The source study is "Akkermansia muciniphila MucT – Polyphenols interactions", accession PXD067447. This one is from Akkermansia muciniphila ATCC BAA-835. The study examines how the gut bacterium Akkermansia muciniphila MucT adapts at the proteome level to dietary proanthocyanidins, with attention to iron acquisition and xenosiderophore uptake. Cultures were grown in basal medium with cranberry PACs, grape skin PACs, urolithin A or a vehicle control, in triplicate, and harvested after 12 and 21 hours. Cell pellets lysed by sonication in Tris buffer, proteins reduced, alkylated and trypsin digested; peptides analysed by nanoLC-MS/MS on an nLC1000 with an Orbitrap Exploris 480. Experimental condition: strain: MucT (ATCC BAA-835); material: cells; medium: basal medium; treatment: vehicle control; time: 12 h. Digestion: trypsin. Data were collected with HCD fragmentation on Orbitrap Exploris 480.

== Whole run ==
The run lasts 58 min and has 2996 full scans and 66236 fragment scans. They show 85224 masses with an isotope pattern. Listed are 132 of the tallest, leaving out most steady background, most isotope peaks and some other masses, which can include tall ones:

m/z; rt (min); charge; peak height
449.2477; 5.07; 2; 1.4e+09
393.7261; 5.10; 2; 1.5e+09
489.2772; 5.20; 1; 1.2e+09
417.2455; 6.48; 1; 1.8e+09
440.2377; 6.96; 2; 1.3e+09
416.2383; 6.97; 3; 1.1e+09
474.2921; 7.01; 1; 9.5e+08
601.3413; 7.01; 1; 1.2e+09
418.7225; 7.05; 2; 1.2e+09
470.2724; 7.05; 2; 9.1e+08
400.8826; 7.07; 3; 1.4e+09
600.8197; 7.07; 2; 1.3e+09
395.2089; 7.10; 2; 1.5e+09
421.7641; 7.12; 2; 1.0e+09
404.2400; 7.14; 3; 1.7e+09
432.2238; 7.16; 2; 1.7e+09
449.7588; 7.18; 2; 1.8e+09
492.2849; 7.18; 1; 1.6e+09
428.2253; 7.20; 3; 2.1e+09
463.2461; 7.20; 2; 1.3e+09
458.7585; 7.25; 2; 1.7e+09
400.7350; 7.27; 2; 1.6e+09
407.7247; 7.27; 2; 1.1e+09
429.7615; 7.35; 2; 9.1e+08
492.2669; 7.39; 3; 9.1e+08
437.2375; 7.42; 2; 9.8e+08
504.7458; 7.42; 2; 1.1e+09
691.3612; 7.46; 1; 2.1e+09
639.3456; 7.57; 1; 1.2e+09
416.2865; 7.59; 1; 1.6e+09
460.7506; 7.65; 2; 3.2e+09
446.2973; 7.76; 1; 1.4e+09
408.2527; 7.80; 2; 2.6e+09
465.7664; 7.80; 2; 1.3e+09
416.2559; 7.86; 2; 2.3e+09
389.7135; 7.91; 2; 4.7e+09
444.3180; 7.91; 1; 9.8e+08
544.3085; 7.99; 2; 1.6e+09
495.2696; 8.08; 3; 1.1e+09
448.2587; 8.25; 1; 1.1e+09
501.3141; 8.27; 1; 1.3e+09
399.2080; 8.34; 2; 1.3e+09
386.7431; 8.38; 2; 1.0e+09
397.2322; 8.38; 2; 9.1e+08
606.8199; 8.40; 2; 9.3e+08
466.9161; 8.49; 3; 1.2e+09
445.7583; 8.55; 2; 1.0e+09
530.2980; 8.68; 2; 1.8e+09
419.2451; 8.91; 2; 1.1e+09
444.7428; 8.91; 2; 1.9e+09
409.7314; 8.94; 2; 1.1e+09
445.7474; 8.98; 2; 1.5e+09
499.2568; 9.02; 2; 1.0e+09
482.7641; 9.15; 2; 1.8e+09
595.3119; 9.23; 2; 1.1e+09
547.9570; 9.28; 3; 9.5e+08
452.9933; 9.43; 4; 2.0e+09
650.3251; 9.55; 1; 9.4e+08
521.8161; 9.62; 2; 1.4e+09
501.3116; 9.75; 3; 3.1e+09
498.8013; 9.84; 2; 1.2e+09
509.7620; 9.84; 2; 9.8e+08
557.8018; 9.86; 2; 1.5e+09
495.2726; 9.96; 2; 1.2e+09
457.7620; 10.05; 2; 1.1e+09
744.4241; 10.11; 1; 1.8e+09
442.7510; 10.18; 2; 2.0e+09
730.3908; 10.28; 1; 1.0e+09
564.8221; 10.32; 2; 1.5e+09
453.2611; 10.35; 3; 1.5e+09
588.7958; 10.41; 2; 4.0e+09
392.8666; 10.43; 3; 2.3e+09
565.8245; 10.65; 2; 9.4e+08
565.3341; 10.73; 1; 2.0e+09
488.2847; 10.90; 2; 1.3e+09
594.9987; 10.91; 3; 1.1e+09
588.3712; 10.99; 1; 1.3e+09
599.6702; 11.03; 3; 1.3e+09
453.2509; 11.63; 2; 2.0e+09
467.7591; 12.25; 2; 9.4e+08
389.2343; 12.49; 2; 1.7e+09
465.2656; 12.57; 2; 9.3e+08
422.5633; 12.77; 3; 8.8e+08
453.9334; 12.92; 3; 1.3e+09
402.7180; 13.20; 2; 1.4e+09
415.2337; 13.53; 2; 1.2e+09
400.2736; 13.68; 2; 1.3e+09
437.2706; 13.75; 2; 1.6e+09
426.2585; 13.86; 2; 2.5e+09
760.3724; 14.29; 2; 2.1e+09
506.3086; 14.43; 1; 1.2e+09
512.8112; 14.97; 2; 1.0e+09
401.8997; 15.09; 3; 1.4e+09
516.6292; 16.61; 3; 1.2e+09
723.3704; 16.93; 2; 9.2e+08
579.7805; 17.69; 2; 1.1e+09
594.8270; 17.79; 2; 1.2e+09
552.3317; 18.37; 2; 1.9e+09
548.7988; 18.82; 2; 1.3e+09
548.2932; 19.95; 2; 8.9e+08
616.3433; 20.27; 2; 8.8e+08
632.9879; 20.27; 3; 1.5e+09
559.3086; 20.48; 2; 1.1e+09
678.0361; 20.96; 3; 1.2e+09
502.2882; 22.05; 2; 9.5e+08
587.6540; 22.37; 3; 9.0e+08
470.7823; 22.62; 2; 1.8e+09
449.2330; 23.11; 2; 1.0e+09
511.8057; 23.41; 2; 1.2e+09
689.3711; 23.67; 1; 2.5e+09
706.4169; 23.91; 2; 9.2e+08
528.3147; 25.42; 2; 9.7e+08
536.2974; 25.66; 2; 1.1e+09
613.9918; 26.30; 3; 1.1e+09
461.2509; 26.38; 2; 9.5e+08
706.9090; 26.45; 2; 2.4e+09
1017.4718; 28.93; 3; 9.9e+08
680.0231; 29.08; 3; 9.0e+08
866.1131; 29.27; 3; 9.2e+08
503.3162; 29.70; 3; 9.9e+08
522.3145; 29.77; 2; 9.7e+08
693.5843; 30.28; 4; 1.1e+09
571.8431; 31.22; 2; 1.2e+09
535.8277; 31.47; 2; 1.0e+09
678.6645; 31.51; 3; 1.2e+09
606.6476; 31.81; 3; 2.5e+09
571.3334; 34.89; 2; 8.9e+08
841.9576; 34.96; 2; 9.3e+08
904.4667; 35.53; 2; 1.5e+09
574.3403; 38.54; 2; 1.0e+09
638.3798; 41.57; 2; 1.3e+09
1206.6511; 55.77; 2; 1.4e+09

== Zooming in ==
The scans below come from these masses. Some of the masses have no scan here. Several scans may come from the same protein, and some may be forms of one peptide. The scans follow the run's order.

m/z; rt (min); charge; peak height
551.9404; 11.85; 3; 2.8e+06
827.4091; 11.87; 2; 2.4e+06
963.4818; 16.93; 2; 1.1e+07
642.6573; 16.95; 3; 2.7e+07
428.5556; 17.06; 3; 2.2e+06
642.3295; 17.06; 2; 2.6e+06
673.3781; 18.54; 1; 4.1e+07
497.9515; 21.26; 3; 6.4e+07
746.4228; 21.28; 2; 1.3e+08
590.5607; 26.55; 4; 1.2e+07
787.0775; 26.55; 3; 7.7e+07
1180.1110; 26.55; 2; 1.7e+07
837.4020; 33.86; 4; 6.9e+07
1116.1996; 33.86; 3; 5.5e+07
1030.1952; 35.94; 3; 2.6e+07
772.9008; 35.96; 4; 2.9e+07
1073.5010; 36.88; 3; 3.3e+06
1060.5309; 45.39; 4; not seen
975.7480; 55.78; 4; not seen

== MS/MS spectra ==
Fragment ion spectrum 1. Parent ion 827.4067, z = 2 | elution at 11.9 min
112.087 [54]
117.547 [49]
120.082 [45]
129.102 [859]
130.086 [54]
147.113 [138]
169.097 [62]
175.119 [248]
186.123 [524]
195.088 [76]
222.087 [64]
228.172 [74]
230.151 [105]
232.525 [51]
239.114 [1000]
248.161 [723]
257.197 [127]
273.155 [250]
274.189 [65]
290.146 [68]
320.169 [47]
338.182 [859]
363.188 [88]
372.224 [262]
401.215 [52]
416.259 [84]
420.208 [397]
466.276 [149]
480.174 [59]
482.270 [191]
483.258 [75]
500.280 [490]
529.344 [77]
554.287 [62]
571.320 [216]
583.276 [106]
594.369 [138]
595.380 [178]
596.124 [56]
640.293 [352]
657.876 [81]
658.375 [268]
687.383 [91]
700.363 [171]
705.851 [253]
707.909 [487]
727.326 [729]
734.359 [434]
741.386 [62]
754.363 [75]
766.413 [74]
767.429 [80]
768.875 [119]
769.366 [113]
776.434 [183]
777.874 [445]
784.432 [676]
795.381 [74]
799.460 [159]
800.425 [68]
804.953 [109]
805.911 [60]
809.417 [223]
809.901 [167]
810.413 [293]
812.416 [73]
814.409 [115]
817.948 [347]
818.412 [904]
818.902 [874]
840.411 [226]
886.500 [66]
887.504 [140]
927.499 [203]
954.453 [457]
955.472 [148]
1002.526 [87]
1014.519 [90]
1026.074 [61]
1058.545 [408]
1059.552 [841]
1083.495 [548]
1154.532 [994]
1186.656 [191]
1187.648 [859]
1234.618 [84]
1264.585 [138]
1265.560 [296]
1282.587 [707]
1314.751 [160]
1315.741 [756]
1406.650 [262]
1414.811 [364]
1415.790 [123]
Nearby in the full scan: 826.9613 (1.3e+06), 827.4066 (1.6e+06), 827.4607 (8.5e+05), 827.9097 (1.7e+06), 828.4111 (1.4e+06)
Peak annotations:
147.113: y1 +K
248.161: y2 +T
363.188: y3 +D
420.208: y4 +G
583.276: y5 +Y
640.293: y6 +G
727.326: y7 +S
840.411: y8 +I
954.453: y9 +N
1083.495: y10 +E
1154.532: y11 +A
1282.587: y12 +Q
705.851: y13^2 +K
734.359: y14^2 +G
777.874: y15^2 +S
372.224: b4
500.280: b5 +Q
571.320: b6 +A
700.363: b7 +E
814.409: b8 +N
927.499: b9 +I
1014.519: b10 +S
1234.618: b12 +GY
1406.650: b14 +GD
754.363: b15^2 +T
129.102: y1-H2O
130.086: y1-NH3
230.151: y2-H2O
1264.585: y12-H2O
1265.560: y12-NH3
768.875: y15-H2O^2
769.366: y15-NH3^2
169.097: b2-H2O
482.270: b5-H2O
483.258: b5-NH3
554.287: b6-NH3
818.412: prec-H2O^2
818.902: prec-NH3^2
186.123: internal GK
273.155: internal SGK
401.215: internal SGKQ
Top candidate: VSGKQAENISGYGDTK, 0.99
Further peaks fit a co-eluting peptide: THVKKGDEVEIIAGR (2+, m/z 826.46): y1 175.119, b2 239.114, b3 338.182, y4 416.259, b4 466.276, y5 529.344, b5 594.369, y8 886.500, y10 1058.545

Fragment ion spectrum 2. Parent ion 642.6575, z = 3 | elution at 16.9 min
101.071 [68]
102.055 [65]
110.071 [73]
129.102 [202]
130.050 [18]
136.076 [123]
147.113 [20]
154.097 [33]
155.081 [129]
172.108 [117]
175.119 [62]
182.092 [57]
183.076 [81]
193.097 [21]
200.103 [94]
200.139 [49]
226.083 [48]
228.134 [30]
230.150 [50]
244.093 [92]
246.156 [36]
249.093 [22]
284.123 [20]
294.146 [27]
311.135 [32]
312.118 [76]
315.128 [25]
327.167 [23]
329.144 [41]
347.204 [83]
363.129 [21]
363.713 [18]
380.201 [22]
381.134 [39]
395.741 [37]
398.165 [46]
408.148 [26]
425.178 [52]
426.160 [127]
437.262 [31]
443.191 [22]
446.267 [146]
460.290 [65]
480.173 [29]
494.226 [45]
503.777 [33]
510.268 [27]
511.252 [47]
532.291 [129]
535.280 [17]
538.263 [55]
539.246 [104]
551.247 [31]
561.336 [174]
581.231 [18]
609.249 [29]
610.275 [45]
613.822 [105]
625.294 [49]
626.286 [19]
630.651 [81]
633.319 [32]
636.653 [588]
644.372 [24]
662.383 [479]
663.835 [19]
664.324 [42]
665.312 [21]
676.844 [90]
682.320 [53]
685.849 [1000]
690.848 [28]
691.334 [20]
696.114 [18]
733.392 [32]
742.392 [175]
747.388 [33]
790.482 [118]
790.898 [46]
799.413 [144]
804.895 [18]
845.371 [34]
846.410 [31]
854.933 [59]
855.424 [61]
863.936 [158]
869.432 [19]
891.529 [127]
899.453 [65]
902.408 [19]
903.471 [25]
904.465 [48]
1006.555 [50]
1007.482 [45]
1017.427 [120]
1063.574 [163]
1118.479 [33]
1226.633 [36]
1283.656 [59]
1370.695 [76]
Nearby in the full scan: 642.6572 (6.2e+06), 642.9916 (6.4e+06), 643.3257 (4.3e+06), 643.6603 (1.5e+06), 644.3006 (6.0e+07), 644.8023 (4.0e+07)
Peak annotations:
175.119: y1 +R
246.156: y2 +A
347.204: y3 +T
460.290: y4 +I
561.336: y5 +T
662.383: y6 +T
790.482: y7 +K
395.741: y7^2
891.529: y8 +T
446.267: y8^2
1006.555: y9 +D
503.777: y9^2
1063.574: y10 +G
532.291: y10^2
1226.633: y11 +Y
613.822: y11^2
1283.656: y12 +G
1370.695: y13 +S
685.849: y13^2
742.392: y14^2 +I
799.413: y15^2 +N
863.936: y16^2 +E
899.453: y17^2 +A
200.103: b2 +QA
329.144: b3 +E
443.191: b4 +N
644.372: y6-H2O
437.262: y8-H2O^2
676.844: y13-H2O^2
733.392: y14-H2O^2
790.898: y15-NH3^2
854.933: y16-H2O^2
855.424: y16-NH3^2
182.092: b2-H2O
183.076: b2-NH3
311.135: b3-H2O
312.118: b3-NH3
425.178: b4-H2O
426.160: b4-NH3
538.263: b5-H2O
539.246: b5-NH3
625.294: b6-H2O
682.320: b7-H2O
845.371: b8-H2O
902.408: b9-H2O
1017.427: b10-H2O
1118.479: b11-H2O
101.071: a1
172.108: a2
636.653: prec-H2O^3
200.139: internal NI-CO
226.083: internal EN-H2O
228.134: internal NI
230.150: internal TK
244.093: internal EN
315.128: internal AEN
102.055: E immonium
136.076: Y immonium
Top candidate: QAENISGYGDTKTTITAR, 0.99

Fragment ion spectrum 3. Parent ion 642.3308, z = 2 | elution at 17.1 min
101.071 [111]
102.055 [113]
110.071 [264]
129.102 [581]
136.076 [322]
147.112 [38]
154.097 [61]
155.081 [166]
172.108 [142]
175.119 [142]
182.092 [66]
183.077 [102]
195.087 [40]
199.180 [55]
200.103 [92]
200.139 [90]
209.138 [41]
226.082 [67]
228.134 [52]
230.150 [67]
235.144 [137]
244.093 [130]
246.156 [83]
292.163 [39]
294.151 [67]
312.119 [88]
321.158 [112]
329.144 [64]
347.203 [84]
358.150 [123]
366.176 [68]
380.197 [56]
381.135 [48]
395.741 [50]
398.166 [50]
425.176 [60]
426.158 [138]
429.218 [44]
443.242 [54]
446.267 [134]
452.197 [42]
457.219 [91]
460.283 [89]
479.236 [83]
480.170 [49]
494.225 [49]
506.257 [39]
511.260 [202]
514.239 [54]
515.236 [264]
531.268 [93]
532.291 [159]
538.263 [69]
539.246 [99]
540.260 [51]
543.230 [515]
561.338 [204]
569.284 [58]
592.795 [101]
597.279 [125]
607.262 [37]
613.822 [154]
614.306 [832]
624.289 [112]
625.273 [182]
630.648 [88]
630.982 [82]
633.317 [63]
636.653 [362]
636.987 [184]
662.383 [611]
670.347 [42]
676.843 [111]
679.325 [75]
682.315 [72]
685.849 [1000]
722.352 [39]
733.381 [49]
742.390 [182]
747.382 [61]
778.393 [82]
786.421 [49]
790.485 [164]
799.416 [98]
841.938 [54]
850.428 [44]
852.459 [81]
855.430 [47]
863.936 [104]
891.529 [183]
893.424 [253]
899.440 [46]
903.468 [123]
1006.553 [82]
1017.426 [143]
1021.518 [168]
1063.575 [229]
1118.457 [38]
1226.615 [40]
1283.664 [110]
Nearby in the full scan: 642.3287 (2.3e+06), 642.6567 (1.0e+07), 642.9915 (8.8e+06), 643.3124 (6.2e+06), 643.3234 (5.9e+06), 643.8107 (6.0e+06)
Compared with scan 2, this peptide measures about 642.30 Da lighter. The peaks in common include that scan's y7, y7^2, y8, y8^2, y9, y10, y10^2 and y11^2.
Peak annotations:
175.119: y1 +R
246.156: y2 +A
347.203: y3 +T
460.283: y4 +I
561.338: y5 +T
662.383: y6 +T
790.485: y7 +K
395.741: y7^2
891.529: y8 +T
446.267: y8^2
1006.553: y9 +D
1063.575: y10 +G
532.291: y10^2
613.822: y11^2 +Y
1283.664: prec
136.076: Y immonium
Top candidate: GYGDTKTTITAR, 0.99

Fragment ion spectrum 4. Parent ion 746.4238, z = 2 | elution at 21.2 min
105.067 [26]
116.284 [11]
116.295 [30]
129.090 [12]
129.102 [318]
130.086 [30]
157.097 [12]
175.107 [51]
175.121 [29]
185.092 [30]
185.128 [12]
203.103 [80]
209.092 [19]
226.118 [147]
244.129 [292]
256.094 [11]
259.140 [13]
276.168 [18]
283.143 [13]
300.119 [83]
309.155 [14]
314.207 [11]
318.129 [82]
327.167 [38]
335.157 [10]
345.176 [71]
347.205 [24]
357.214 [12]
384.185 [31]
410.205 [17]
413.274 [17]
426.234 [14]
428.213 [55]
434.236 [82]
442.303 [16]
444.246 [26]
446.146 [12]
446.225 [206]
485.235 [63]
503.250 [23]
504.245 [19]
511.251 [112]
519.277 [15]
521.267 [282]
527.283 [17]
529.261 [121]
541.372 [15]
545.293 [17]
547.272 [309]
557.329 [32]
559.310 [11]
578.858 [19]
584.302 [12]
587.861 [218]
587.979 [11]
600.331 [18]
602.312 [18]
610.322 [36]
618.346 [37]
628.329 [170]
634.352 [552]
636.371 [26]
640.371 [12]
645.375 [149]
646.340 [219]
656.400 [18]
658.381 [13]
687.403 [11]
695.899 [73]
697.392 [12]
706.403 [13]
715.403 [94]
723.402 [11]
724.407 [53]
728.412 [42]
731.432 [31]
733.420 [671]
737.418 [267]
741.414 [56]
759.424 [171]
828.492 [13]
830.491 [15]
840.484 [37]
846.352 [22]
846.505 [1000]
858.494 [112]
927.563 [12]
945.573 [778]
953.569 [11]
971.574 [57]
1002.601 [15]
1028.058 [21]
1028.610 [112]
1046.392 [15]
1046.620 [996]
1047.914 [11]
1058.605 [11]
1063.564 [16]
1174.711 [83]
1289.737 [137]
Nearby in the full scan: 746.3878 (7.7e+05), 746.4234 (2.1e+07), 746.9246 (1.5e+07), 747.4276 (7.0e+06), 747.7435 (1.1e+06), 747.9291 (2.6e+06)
Peak annotations:
175.121: y1 +R
276.168: y2 +T
347.205: y3 +A
434.236: y4 +S
521.267: y5 +S
634.352: y6 +L
733.420: y7 +V
846.505: y8 +L
945.573: y9 +V
1046.620: y10 +T
1174.711: y11 +K
587.861: y11^2
1289.737: y12 +D
645.375: y12^2
695.899: y13^2 +T
203.103: b2 +TT
318.129: b3 +D
446.225: b4 +K
547.272: b5 +T
646.340: b6 +V
759.424: b7 +L
858.494: b8 +V
971.574: b9 +L
1058.605: b10 +S
259.140: y2-NH3
504.245: y5-NH3
715.403: y7-H2O
828.492: y8-H2O
927.563: y9-H2O
1028.610: y10-H2O
578.858: y11-H2O^2
636.371: y12-H2O^2
185.092: b2-H2O
300.119: b3-H2O
428.213: b4-H2O
529.261: b5-H2O
628.329: b6-H2O
741.414: b7-H2O
840.484: b8-H2O
953.569: b9-H2O
600.331: b12-NH3^2
175.107: a2
519.277: a5
618.346: a6
731.432: a7
737.418: prec-H2O^2
244.129: internal DK
314.207: internal TVL
327.167: internal TDK-H2O
345.176: internal TDK
413.274: internal TVLV
442.303: internal KTVL
444.246: internal DKTV
Top candidate: TTDKTVLVLSSATR, 0.99

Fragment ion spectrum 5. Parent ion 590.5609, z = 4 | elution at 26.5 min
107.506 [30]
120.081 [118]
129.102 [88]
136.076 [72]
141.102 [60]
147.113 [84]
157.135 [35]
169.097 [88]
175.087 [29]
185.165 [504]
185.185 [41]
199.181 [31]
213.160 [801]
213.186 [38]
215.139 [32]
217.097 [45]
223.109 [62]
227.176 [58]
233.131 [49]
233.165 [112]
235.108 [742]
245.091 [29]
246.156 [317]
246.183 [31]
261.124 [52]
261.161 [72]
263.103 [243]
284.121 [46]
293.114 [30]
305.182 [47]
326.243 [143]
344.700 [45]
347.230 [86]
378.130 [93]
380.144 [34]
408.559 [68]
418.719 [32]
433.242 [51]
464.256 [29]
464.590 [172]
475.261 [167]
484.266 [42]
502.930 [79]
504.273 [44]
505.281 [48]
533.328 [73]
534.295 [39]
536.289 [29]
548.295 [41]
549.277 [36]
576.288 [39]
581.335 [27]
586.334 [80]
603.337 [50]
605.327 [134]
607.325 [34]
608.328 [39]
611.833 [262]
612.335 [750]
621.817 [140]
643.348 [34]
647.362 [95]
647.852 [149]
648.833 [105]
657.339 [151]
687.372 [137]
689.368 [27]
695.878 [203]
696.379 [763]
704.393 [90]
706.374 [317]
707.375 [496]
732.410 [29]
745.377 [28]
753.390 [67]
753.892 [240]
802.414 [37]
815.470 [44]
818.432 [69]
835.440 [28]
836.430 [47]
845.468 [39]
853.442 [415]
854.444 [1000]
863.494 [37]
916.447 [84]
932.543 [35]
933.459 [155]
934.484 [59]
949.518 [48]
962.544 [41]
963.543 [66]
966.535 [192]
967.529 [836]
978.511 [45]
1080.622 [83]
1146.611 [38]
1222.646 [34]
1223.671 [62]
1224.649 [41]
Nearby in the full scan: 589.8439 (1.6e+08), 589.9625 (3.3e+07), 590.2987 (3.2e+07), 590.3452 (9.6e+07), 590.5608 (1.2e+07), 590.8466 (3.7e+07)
Peak annotations:
147.113: y1 +K
246.183: y2 +V
347.230: y3 +T
533.328: y5 +SV
647.362: y6 +N
704.393: y7 +G
818.432: y8 +N
933.459: y9 +D
706.374: y19^3
863.494: b7
621.817: b10^2 +SYE
657.339: b11^2 +A
129.102: y1-H2O
687.372: y7-NH3
916.447: y9-NH3
853.442: y16-NH3^2
732.410: b6-H2O
548.295: b9-H2O^2
1224.649: b10-H2O
648.833: b11-NH3^2
215.139: a2
136.076: Y immonium
Top candidate: ELKHELLSYEAIDNGNSVTVK, 0.99
Further peaks fit a co-eluting peptide: VLIFTTAQSAK (2+, m/z 589.84): b2 213.160, y3 305.182, b3 326.243, y4 433.242, y5 504.273, y6 605.327

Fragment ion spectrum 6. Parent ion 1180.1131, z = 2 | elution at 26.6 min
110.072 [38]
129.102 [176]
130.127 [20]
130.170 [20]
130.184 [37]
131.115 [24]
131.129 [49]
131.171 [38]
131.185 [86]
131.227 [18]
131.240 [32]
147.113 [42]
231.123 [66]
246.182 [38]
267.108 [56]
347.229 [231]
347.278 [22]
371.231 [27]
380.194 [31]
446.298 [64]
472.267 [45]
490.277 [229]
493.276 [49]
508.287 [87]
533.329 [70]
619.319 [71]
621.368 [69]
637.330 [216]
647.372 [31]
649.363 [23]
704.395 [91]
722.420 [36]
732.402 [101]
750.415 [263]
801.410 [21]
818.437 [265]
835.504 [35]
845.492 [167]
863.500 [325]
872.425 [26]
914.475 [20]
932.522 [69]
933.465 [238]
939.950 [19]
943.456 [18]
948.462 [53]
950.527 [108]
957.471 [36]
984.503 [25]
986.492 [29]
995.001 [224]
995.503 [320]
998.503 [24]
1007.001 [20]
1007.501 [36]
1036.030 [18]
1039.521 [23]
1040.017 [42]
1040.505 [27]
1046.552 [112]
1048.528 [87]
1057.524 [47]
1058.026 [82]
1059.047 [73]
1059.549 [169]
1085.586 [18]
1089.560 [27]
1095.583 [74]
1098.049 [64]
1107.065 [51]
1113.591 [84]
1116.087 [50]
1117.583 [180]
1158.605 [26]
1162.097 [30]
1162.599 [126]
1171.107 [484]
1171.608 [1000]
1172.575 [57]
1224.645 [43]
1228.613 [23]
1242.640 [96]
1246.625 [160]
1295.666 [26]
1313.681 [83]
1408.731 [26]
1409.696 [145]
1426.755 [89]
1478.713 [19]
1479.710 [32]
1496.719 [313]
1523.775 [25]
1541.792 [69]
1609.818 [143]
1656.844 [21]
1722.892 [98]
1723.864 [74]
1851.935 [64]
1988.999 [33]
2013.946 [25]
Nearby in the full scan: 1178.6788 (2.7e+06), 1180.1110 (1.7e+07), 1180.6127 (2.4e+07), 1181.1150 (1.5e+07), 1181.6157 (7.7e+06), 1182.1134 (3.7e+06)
Same neutral mass as scan 5, at another charge and at about the same time. Recurring here: that scan's y1, y2, y3, y5, y6, y7, y8 and y9.
Peak annotations:
147.113: y1 +K
246.182: y2 +V
347.229: y3 +T
446.298: y4 +V
533.329: y5 +S
647.372: y6 +N
704.395: y7 +G
818.437: y8 +N
933.465: y9 +D
1046.552: y10 +I
1117.583: y11 +A
1246.625: y12 +E
1409.696: y13 +Y
1496.719: y14 +S
1609.818: y15 +L
1722.892: y16 +L
1851.935: y17 +E
1988.999: y18 +H
995.001: y18^2
1059.047: y19^2 +K
371.231: b3 +ELK
508.287: b4 +H
637.330: b5 +E
750.415: b6 +L
863.500: b7 +L
950.527: b8 +S
1113.591: b9 +Y
1242.640: b10 +E
1313.681: b11 +A
1426.755: b12 +I
1541.792: b13 +D
957.471: b17^2
1007.001: b18^2 +V
1057.524: b19^2 +T
1107.065: b20^2 +V
129.102: y1-H2O
801.410: y8-NH3
1228.613: y12-H2O
1478.713: y14-H2O
1479.710: y14-NH3
986.492: y18-NH3^2
490.277: b4-H2O
619.319: b5-H2O
732.402: b6-H2O
845.492: b7-H2O
932.522: b8-H2O
1095.583: b9-H2O
1295.666: b11-H2O
1408.731: b12-H2O
1523.775: b13-H2O
948.462: b17-H2O^2
1048.528: b19-H2O^2
1098.049: b20-H2O^2
722.420: a6
835.504: a7
1171.107: prec-H2O^2
1171.608: prec-NH3^2
267.108: internal HE
380.194: internal HEL
493.276: internal HELL
110.072: H immonium
995.503: y18^2 isotope
1007.501: b18^2 isotope
1058.026: b19^2 isotope
1059.549: y19^2 isotope
Top candidate: ELKHELLSYEAIDNGNSVTVK, 0.99

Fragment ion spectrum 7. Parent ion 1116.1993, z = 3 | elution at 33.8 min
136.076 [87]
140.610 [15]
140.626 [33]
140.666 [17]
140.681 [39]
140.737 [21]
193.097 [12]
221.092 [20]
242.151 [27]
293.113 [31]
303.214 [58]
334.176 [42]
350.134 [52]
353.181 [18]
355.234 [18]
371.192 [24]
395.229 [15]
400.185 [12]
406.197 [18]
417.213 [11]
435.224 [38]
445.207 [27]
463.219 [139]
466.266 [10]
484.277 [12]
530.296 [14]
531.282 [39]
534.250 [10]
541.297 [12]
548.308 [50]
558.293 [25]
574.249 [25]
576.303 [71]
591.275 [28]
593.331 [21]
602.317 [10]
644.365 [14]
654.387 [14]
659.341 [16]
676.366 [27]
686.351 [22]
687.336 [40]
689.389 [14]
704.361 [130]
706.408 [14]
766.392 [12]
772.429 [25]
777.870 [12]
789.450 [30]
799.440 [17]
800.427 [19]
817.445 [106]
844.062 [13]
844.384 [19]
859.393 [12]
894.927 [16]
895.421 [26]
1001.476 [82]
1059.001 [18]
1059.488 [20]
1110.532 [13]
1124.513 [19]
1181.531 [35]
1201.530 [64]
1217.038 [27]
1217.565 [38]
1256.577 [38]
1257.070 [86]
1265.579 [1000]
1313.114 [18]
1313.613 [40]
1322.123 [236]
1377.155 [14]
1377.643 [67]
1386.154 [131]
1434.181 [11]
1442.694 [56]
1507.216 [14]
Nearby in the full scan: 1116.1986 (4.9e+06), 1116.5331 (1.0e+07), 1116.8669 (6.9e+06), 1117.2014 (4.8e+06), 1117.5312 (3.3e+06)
Peak annotations:
303.214: y2 +RK
766.392: y6
895.421: y7 +E
777.870: y13^2
859.393: y14^2 +Y
894.927: y15^2 +A
1001.476: y17^2 +NV
1059.001: y18^2 +D
1124.513: y19^2 +M
1181.531: y20^2 +N
1217.038: y21^2 +A
1265.579: y22^2 +P
1322.123: y23^2 +L
1386.154: y24^2 +Q
1442.694: y25^2 +L
1507.216: y26^2 +E
334.176: b3 +LGY
463.219: b4 +E
576.303: b5 +L
704.361: b6 +Q
817.445: b7 +L
1256.577: y22-H2O^2
1257.070: y22-NH3^2
1313.114: y23-H2O^2
1313.613: y23-NH3^2
1377.155: y24-H2O^2
1377.643: y24-NH3^2
1434.181: y25-NH3^2
445.207: b4-H2O
558.293: b5-H2O
686.351: b6-H2O
687.336: b6-NH3
799.440: b7-H2O
800.427: b7-NH3
1217.565: b22-H2O^2
435.224: a4
548.308: a5
676.366: a6
789.450: a7
1110.532: prec-NH3^3
193.097: internal GY-CO
221.092: internal GY
242.151: internal LQ
293.113: internal YE
350.134: internal GYE
353.181: internal ELQ-H2O
355.234: internal LQL
371.192: internal ELQ
400.185: internal DNVA
406.197: internal YEL
484.277: internal ELQL
136.076: Y immonium
Top candidate: LGYELQLPANMDNVAYYGRGPEENYADRK, 0.99

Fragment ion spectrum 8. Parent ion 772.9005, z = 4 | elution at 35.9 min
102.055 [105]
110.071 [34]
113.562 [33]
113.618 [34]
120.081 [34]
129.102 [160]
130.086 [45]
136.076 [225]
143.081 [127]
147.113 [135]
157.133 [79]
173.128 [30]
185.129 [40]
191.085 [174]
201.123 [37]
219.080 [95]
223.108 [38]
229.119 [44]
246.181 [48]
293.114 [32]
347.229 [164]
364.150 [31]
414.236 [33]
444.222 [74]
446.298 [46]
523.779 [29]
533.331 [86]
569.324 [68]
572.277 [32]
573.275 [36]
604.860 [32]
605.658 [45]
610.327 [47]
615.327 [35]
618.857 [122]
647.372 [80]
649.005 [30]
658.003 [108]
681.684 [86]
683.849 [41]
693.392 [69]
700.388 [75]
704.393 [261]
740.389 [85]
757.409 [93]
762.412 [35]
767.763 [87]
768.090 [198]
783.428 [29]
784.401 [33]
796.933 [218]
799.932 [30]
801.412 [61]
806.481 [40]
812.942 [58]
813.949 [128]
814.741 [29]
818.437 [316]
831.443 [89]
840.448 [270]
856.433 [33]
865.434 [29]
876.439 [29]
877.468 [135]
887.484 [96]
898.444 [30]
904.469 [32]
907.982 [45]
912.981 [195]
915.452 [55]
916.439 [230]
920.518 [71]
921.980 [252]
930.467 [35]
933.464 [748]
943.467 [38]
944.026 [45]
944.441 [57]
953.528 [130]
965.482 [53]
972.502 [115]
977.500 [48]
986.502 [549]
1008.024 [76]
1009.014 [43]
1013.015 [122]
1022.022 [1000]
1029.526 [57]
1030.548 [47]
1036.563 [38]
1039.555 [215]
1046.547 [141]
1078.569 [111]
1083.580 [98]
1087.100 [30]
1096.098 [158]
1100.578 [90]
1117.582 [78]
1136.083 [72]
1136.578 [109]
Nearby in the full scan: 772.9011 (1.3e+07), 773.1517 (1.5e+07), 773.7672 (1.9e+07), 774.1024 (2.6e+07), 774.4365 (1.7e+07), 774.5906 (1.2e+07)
Compared with scan 5, the neutral mass is about 729.36 Da heavier. The peaks in common include scan 5's y1, y2, y3, y5, y6, y7, y8 and y9. Shifted by that mass, divided by the ion's charge: that scan's b10^2 to 986.502 (b17^2 here), b11^2 to 1022.022 (b18^2 here).
Peak annotations:
147.113: y1 +K
246.181: y2 +V
347.229: y3 +T
446.298: y4 +V
533.331: y5 +S
647.372: y6 +N
704.393: y7 +G
818.437: y8 +N
933.464: y9 +D
1046.547: y10 +I
523.779: y10^2
1117.582: y11 +A
219.080: b2 +SM
972.502: b9
683.849: b12^2 +KHE
740.389: b13^2 +L
796.933: b14^2 +L
840.448: b15^2 +S
921.980: b16^2 +Y
986.502: b17^2 +E
658.003: b17^3
1022.022: b18^2 +A
681.684: b18^3
1078.569: b19^2 +I
1136.083: b20^2 +D
814.741: b22^3 +NG
129.102: y1-H2O
130.086: y1-NH3
801.412: y8-NH3
915.452: y9-H2O
916.439: y9-NH3
1029.526: y10-NH3
610.327: b11-H2O^2
831.443: b15-H2O^2
912.981: b16-H2O^2
977.500: b17-H2O^2
1013.015: b18-H2O^2
191.085: a2
157.133: internal AI-CO
173.128: internal LS-CO
185.129: internal AI
201.123: internal LS
229.119: internal ID
293.114: internal YE
364.150: internal YEA
102.055: E immonium
110.071: H immonium
136.076: Y immonium
1136.578: b20^2 isotope
Top candidate: SMANGLRELKHELLSYEAIDNGNSVTVK, 0.99
Further peaks fit a co-eluting peptide: KLGDKRPAAEAVYNLFINATK (3+, m/z 773.77): b4 414.236, y6 693.392, y7 806.481, y8 920.518, y9 1083.580

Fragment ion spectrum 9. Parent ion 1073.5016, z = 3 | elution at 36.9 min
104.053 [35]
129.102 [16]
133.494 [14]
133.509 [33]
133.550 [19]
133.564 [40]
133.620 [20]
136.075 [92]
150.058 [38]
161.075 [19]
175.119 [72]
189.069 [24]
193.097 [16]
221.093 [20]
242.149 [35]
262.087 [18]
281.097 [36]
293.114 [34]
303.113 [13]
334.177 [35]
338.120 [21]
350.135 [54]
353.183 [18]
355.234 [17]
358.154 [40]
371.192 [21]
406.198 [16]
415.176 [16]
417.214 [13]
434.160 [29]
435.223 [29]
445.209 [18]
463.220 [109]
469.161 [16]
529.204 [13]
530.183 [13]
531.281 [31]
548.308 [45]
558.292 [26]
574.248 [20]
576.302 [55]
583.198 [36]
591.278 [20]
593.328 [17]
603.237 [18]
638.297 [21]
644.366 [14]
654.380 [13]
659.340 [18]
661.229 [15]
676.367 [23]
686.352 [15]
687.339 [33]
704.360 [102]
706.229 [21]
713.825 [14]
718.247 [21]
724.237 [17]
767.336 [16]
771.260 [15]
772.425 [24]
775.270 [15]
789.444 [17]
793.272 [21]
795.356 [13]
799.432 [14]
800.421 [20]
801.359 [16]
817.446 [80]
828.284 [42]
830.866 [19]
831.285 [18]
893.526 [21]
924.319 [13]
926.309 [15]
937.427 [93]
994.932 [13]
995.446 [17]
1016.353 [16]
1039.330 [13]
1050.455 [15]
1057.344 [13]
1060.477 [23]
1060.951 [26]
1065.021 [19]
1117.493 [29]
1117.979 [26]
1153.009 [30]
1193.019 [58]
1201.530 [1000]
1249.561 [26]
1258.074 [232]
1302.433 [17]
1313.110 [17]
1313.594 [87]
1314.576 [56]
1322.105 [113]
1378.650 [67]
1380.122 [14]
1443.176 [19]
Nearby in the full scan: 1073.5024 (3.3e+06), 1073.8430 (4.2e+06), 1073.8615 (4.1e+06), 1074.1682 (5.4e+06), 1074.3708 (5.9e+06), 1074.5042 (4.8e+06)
Against scan 7, this peptide measures about 128.09 Da lighter. Shared peaks include scan 7's b3, b4, b5, b6 and b7. Moved by the same mass, divided by the ion's charge: scan 7's y2 to 175.119 (y1 here), y6 to 638.297 (y5 here), y7 to 767.336 (y6 here), y13^2 to 713.825 (y12^2 here), y14^2 to 795.356 (y13^2 here).
Peak annotations:
175.119: y1 +R
638.297: y5
767.336: y6 +E
1050.455: y9 +GPE
713.825: y12^2 +YGR
795.356: y13^2 +Y
830.866: y14^2 +A
937.427: y16^2 +NV
994.932: y17^2 +D
1060.477: y18^2 +M
1117.493: y19^2 +N
1153.009: y20^2 +A
1201.530: y21^2 +P
1258.074: y22^2 +L
1322.105: y23^2 +Q
1378.650: y24^2 +L
1443.176: y25^2 +E
334.177: b3 +LGY
463.220: b4 +E
576.302: b5 +L
704.360: b6 +Q
817.446: b7 +L
1193.019: y21-NH3^2
1249.561: y22-NH3^2
1313.110: y23-H2O^2
1313.594: y23-NH3^2
445.209: b4-H2O
558.292: b5-H2O
686.352: b6-H2O
687.339: b6-NH3
799.432: b7-H2O
800.421: b7-NH3
435.223: a4
548.308: a5
676.367: a6
193.097: internal GY-CO
221.093: internal GY
242.149: internal LQ
293.114: internal YE
350.135: internal GYE
353.183: internal ELQ-H2O
355.234: internal LQL
371.192: internal ELQ
406.198: internal YEL
104.053: M immonium
136.075: Y immonium
Top candidate: LGYELQLPANMDNVAYYGRGPEENYADR, 0.99

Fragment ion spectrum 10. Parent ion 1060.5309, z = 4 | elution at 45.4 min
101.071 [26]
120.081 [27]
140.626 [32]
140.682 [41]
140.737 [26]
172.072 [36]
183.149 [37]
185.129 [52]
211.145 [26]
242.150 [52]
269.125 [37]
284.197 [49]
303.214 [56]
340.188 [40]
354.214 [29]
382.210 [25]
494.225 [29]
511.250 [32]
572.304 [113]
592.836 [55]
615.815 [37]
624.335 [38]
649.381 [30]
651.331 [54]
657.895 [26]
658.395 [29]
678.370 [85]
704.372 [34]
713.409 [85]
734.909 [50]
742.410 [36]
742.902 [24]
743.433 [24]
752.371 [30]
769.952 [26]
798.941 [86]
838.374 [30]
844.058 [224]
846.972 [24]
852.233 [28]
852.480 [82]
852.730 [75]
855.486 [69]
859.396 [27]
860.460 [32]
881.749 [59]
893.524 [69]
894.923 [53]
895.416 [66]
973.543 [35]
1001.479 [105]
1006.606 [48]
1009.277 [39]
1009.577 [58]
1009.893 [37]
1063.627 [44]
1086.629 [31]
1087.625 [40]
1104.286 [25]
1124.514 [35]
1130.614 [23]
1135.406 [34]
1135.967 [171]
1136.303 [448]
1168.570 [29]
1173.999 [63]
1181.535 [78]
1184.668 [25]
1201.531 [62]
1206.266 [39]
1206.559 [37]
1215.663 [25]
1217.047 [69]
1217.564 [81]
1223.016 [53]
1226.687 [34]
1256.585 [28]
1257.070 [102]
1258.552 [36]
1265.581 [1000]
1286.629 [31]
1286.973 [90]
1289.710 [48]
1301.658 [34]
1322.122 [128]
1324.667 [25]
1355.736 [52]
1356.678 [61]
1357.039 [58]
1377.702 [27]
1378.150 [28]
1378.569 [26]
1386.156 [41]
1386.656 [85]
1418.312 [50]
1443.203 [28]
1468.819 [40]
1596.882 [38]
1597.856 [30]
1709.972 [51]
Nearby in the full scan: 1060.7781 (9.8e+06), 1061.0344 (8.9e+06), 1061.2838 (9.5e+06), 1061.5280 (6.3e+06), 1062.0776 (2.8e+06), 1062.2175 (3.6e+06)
Against scan 7, the neutral mass is about 892.52 Da heavier. Recurring here: that scan's y15^2, y17^2, y19^2, y20^2, y21^2, y22^2, y23^2 and y24^2. Moved by the same mass: that scan's b3 to 1226.687 (b11 here), b4 to 1355.736 (b12 here), b5 to 1468.819 (b13 here), b6 to 1596.882 (b14 here), b7 to 1709.972 (b15 here).
Peak annotations:
303.214: y2 +RK
895.416: y7
859.396: y14^2
894.923: y15^2 +A
1001.479: y17^2 +NV
1124.514: y19^2 +MD
1181.535: y20^2 +N
1217.047: y21^2 +A
1265.581: y22^2 +P
844.058: y22^3
1322.122: y23^2 +L
881.749: y23^3
1386.156: y24^2 +Q
1286.629: y33^3
1356.678: y35^3 +PL
172.072: b2 +GN
269.125: b3 +P
382.210: b4 +L
511.250: b5 +E
624.335: b6 +L
893.524: b8 +LR
1006.606: b9 +L
1063.627: b10 +G
1226.687: b11 +Y
1355.736: b12 +E
678.370: b12^2
1468.819: b13 +L
734.909: b13^2
1596.882: b14 +Q
798.941: b14^2
1709.972: b15 +L
855.486: b15^2
1256.585: y22-H2O^2
1257.070: y22-NH3^2
494.225: b5-NH3
846.972: b15-NH3^2
354.214: a4
183.149: internal PL-CO
211.145: internal PL
242.150: internal LQ
340.188: internal PLE
101.071: Q immonium
1286.973: y33^3 isotope
1386.656: y24^2 isotope
Top candidate: GNPLELLRLGYELQLPANMDNVAYYGRGPEENYADRK, 0.99

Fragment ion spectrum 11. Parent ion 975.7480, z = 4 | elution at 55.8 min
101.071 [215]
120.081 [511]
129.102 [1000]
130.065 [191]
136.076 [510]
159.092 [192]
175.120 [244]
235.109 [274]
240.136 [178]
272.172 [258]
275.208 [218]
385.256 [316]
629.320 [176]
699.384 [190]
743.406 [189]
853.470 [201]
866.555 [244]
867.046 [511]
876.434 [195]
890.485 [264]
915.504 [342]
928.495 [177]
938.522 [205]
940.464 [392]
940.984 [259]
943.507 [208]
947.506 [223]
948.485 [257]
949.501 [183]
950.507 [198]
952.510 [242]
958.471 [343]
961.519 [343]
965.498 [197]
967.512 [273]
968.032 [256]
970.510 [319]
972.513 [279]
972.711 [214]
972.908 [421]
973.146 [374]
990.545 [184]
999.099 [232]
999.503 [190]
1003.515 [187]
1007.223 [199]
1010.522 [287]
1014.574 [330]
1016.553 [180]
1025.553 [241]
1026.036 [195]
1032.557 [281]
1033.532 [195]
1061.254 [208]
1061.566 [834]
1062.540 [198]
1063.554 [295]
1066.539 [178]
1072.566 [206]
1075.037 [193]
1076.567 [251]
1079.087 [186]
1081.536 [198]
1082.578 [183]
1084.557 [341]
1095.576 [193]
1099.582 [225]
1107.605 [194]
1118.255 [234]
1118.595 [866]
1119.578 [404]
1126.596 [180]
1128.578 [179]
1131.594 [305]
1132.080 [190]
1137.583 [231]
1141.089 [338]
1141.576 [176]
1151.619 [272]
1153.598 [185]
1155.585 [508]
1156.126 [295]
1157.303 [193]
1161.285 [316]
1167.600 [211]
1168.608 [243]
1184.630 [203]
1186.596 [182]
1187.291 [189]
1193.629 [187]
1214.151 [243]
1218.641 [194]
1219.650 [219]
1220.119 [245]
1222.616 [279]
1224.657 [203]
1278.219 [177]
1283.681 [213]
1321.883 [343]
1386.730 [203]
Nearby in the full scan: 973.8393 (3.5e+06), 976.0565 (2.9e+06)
Peak annotations:
175.120: y1 +R
272.172: y2 +P
385.256: y3 +L
915.504: y8
1014.574: y9 +V
1386.730: y13
1132.080: y20^2
940.464: b16^2
1066.539: y19-H2O^2
240.136: b2-NH3
120.081: b2-H2O^2
1075.037: b18-H2O^2
101.071: Q immonium
136.076: Y immonium
159.092: W immonium
Top candidate: KQPLNDTNTHFINNLEWTIYADGTVVCQSVLLPR, 0.60; else something unlisted, 0.40

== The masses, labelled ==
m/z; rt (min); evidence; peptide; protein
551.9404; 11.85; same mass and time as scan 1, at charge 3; VSGKQAENISGYGDTK; beta-galactosidase (B2UQC2)
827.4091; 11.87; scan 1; VSGKQAENISGYGDTK; beta-galactosidase (B2UQC2)
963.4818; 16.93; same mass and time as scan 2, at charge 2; QAENISGYGDTKTTITAR; beta-galactosidase (B2UQC2)
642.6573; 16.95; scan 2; QAENISGYGDTKTTITAR; beta-galactosidase (B2UQC2)
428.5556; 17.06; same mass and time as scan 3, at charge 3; GYGDTKTTITAR; beta-galactosidase (B2UQC2)
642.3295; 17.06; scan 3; GYGDTKTTITAR; beta-galactosidase (B2UQC2)
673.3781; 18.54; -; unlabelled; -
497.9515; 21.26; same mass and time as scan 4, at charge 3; TTDKTVLVLSSATR; beta-galactosidase (B2UQC2)
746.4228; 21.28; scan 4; TTDKTVLVLSSATR; beta-galactosidase (B2UQC2)
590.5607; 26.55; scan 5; ELKHELLSYEAIDNGNSVTVK; beta-galactosidase (B2UQC2)
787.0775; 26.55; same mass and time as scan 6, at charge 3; ELKHELLSYEAIDNGNSVTVK; beta-galactosidase (B2UQC2)
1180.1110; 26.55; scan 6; ELKHELLSYEAIDNGNSVTVK; beta-galactosidase (B2UQC2)
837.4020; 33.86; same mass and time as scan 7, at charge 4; LGYELQLPANMDNVAYYGRGPEENYADRK; beta-galactosidase (B2UQC2)
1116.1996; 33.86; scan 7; LGYELQLPANMDNVAYYGRGPEENYADRK; beta-galactosidase (B2UQC2)
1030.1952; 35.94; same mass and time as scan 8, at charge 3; SMANGLRELKHELLSYEAIDNGNSVTVK; beta-galactosidase (B2UQC2)
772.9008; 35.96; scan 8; SMANGLRELKHELLSYEAIDNGNSVTVK; beta-galactosidase (B2UQC2)
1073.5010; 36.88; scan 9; LGYELQLPANMDNVAYYGRGPEENYADR; beta-galactosidase (B2UQC2)
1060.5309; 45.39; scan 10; GNPLELLRLGYELQLPANMDNVAYYGRGPEENYADRK; beta-galactosidase (B2UQC2)
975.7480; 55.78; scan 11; KQPLNDTNTHFINNLEWTIYADGTVVCQSVLLPR (uncertain); beta-galactosidase (B2UQC2), if the peptide is right

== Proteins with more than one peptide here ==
- Scans 1, 2, 3, 4, 5, 6, 7, 8, 9 and 10: 9 peptides of beta-galactosidase (Amuc_0824, B2UQC2). These scans cover residues 854-881, 886-907, 942-978 and 1055-1068 of its 1264 residues. Scan 11 may belong here too.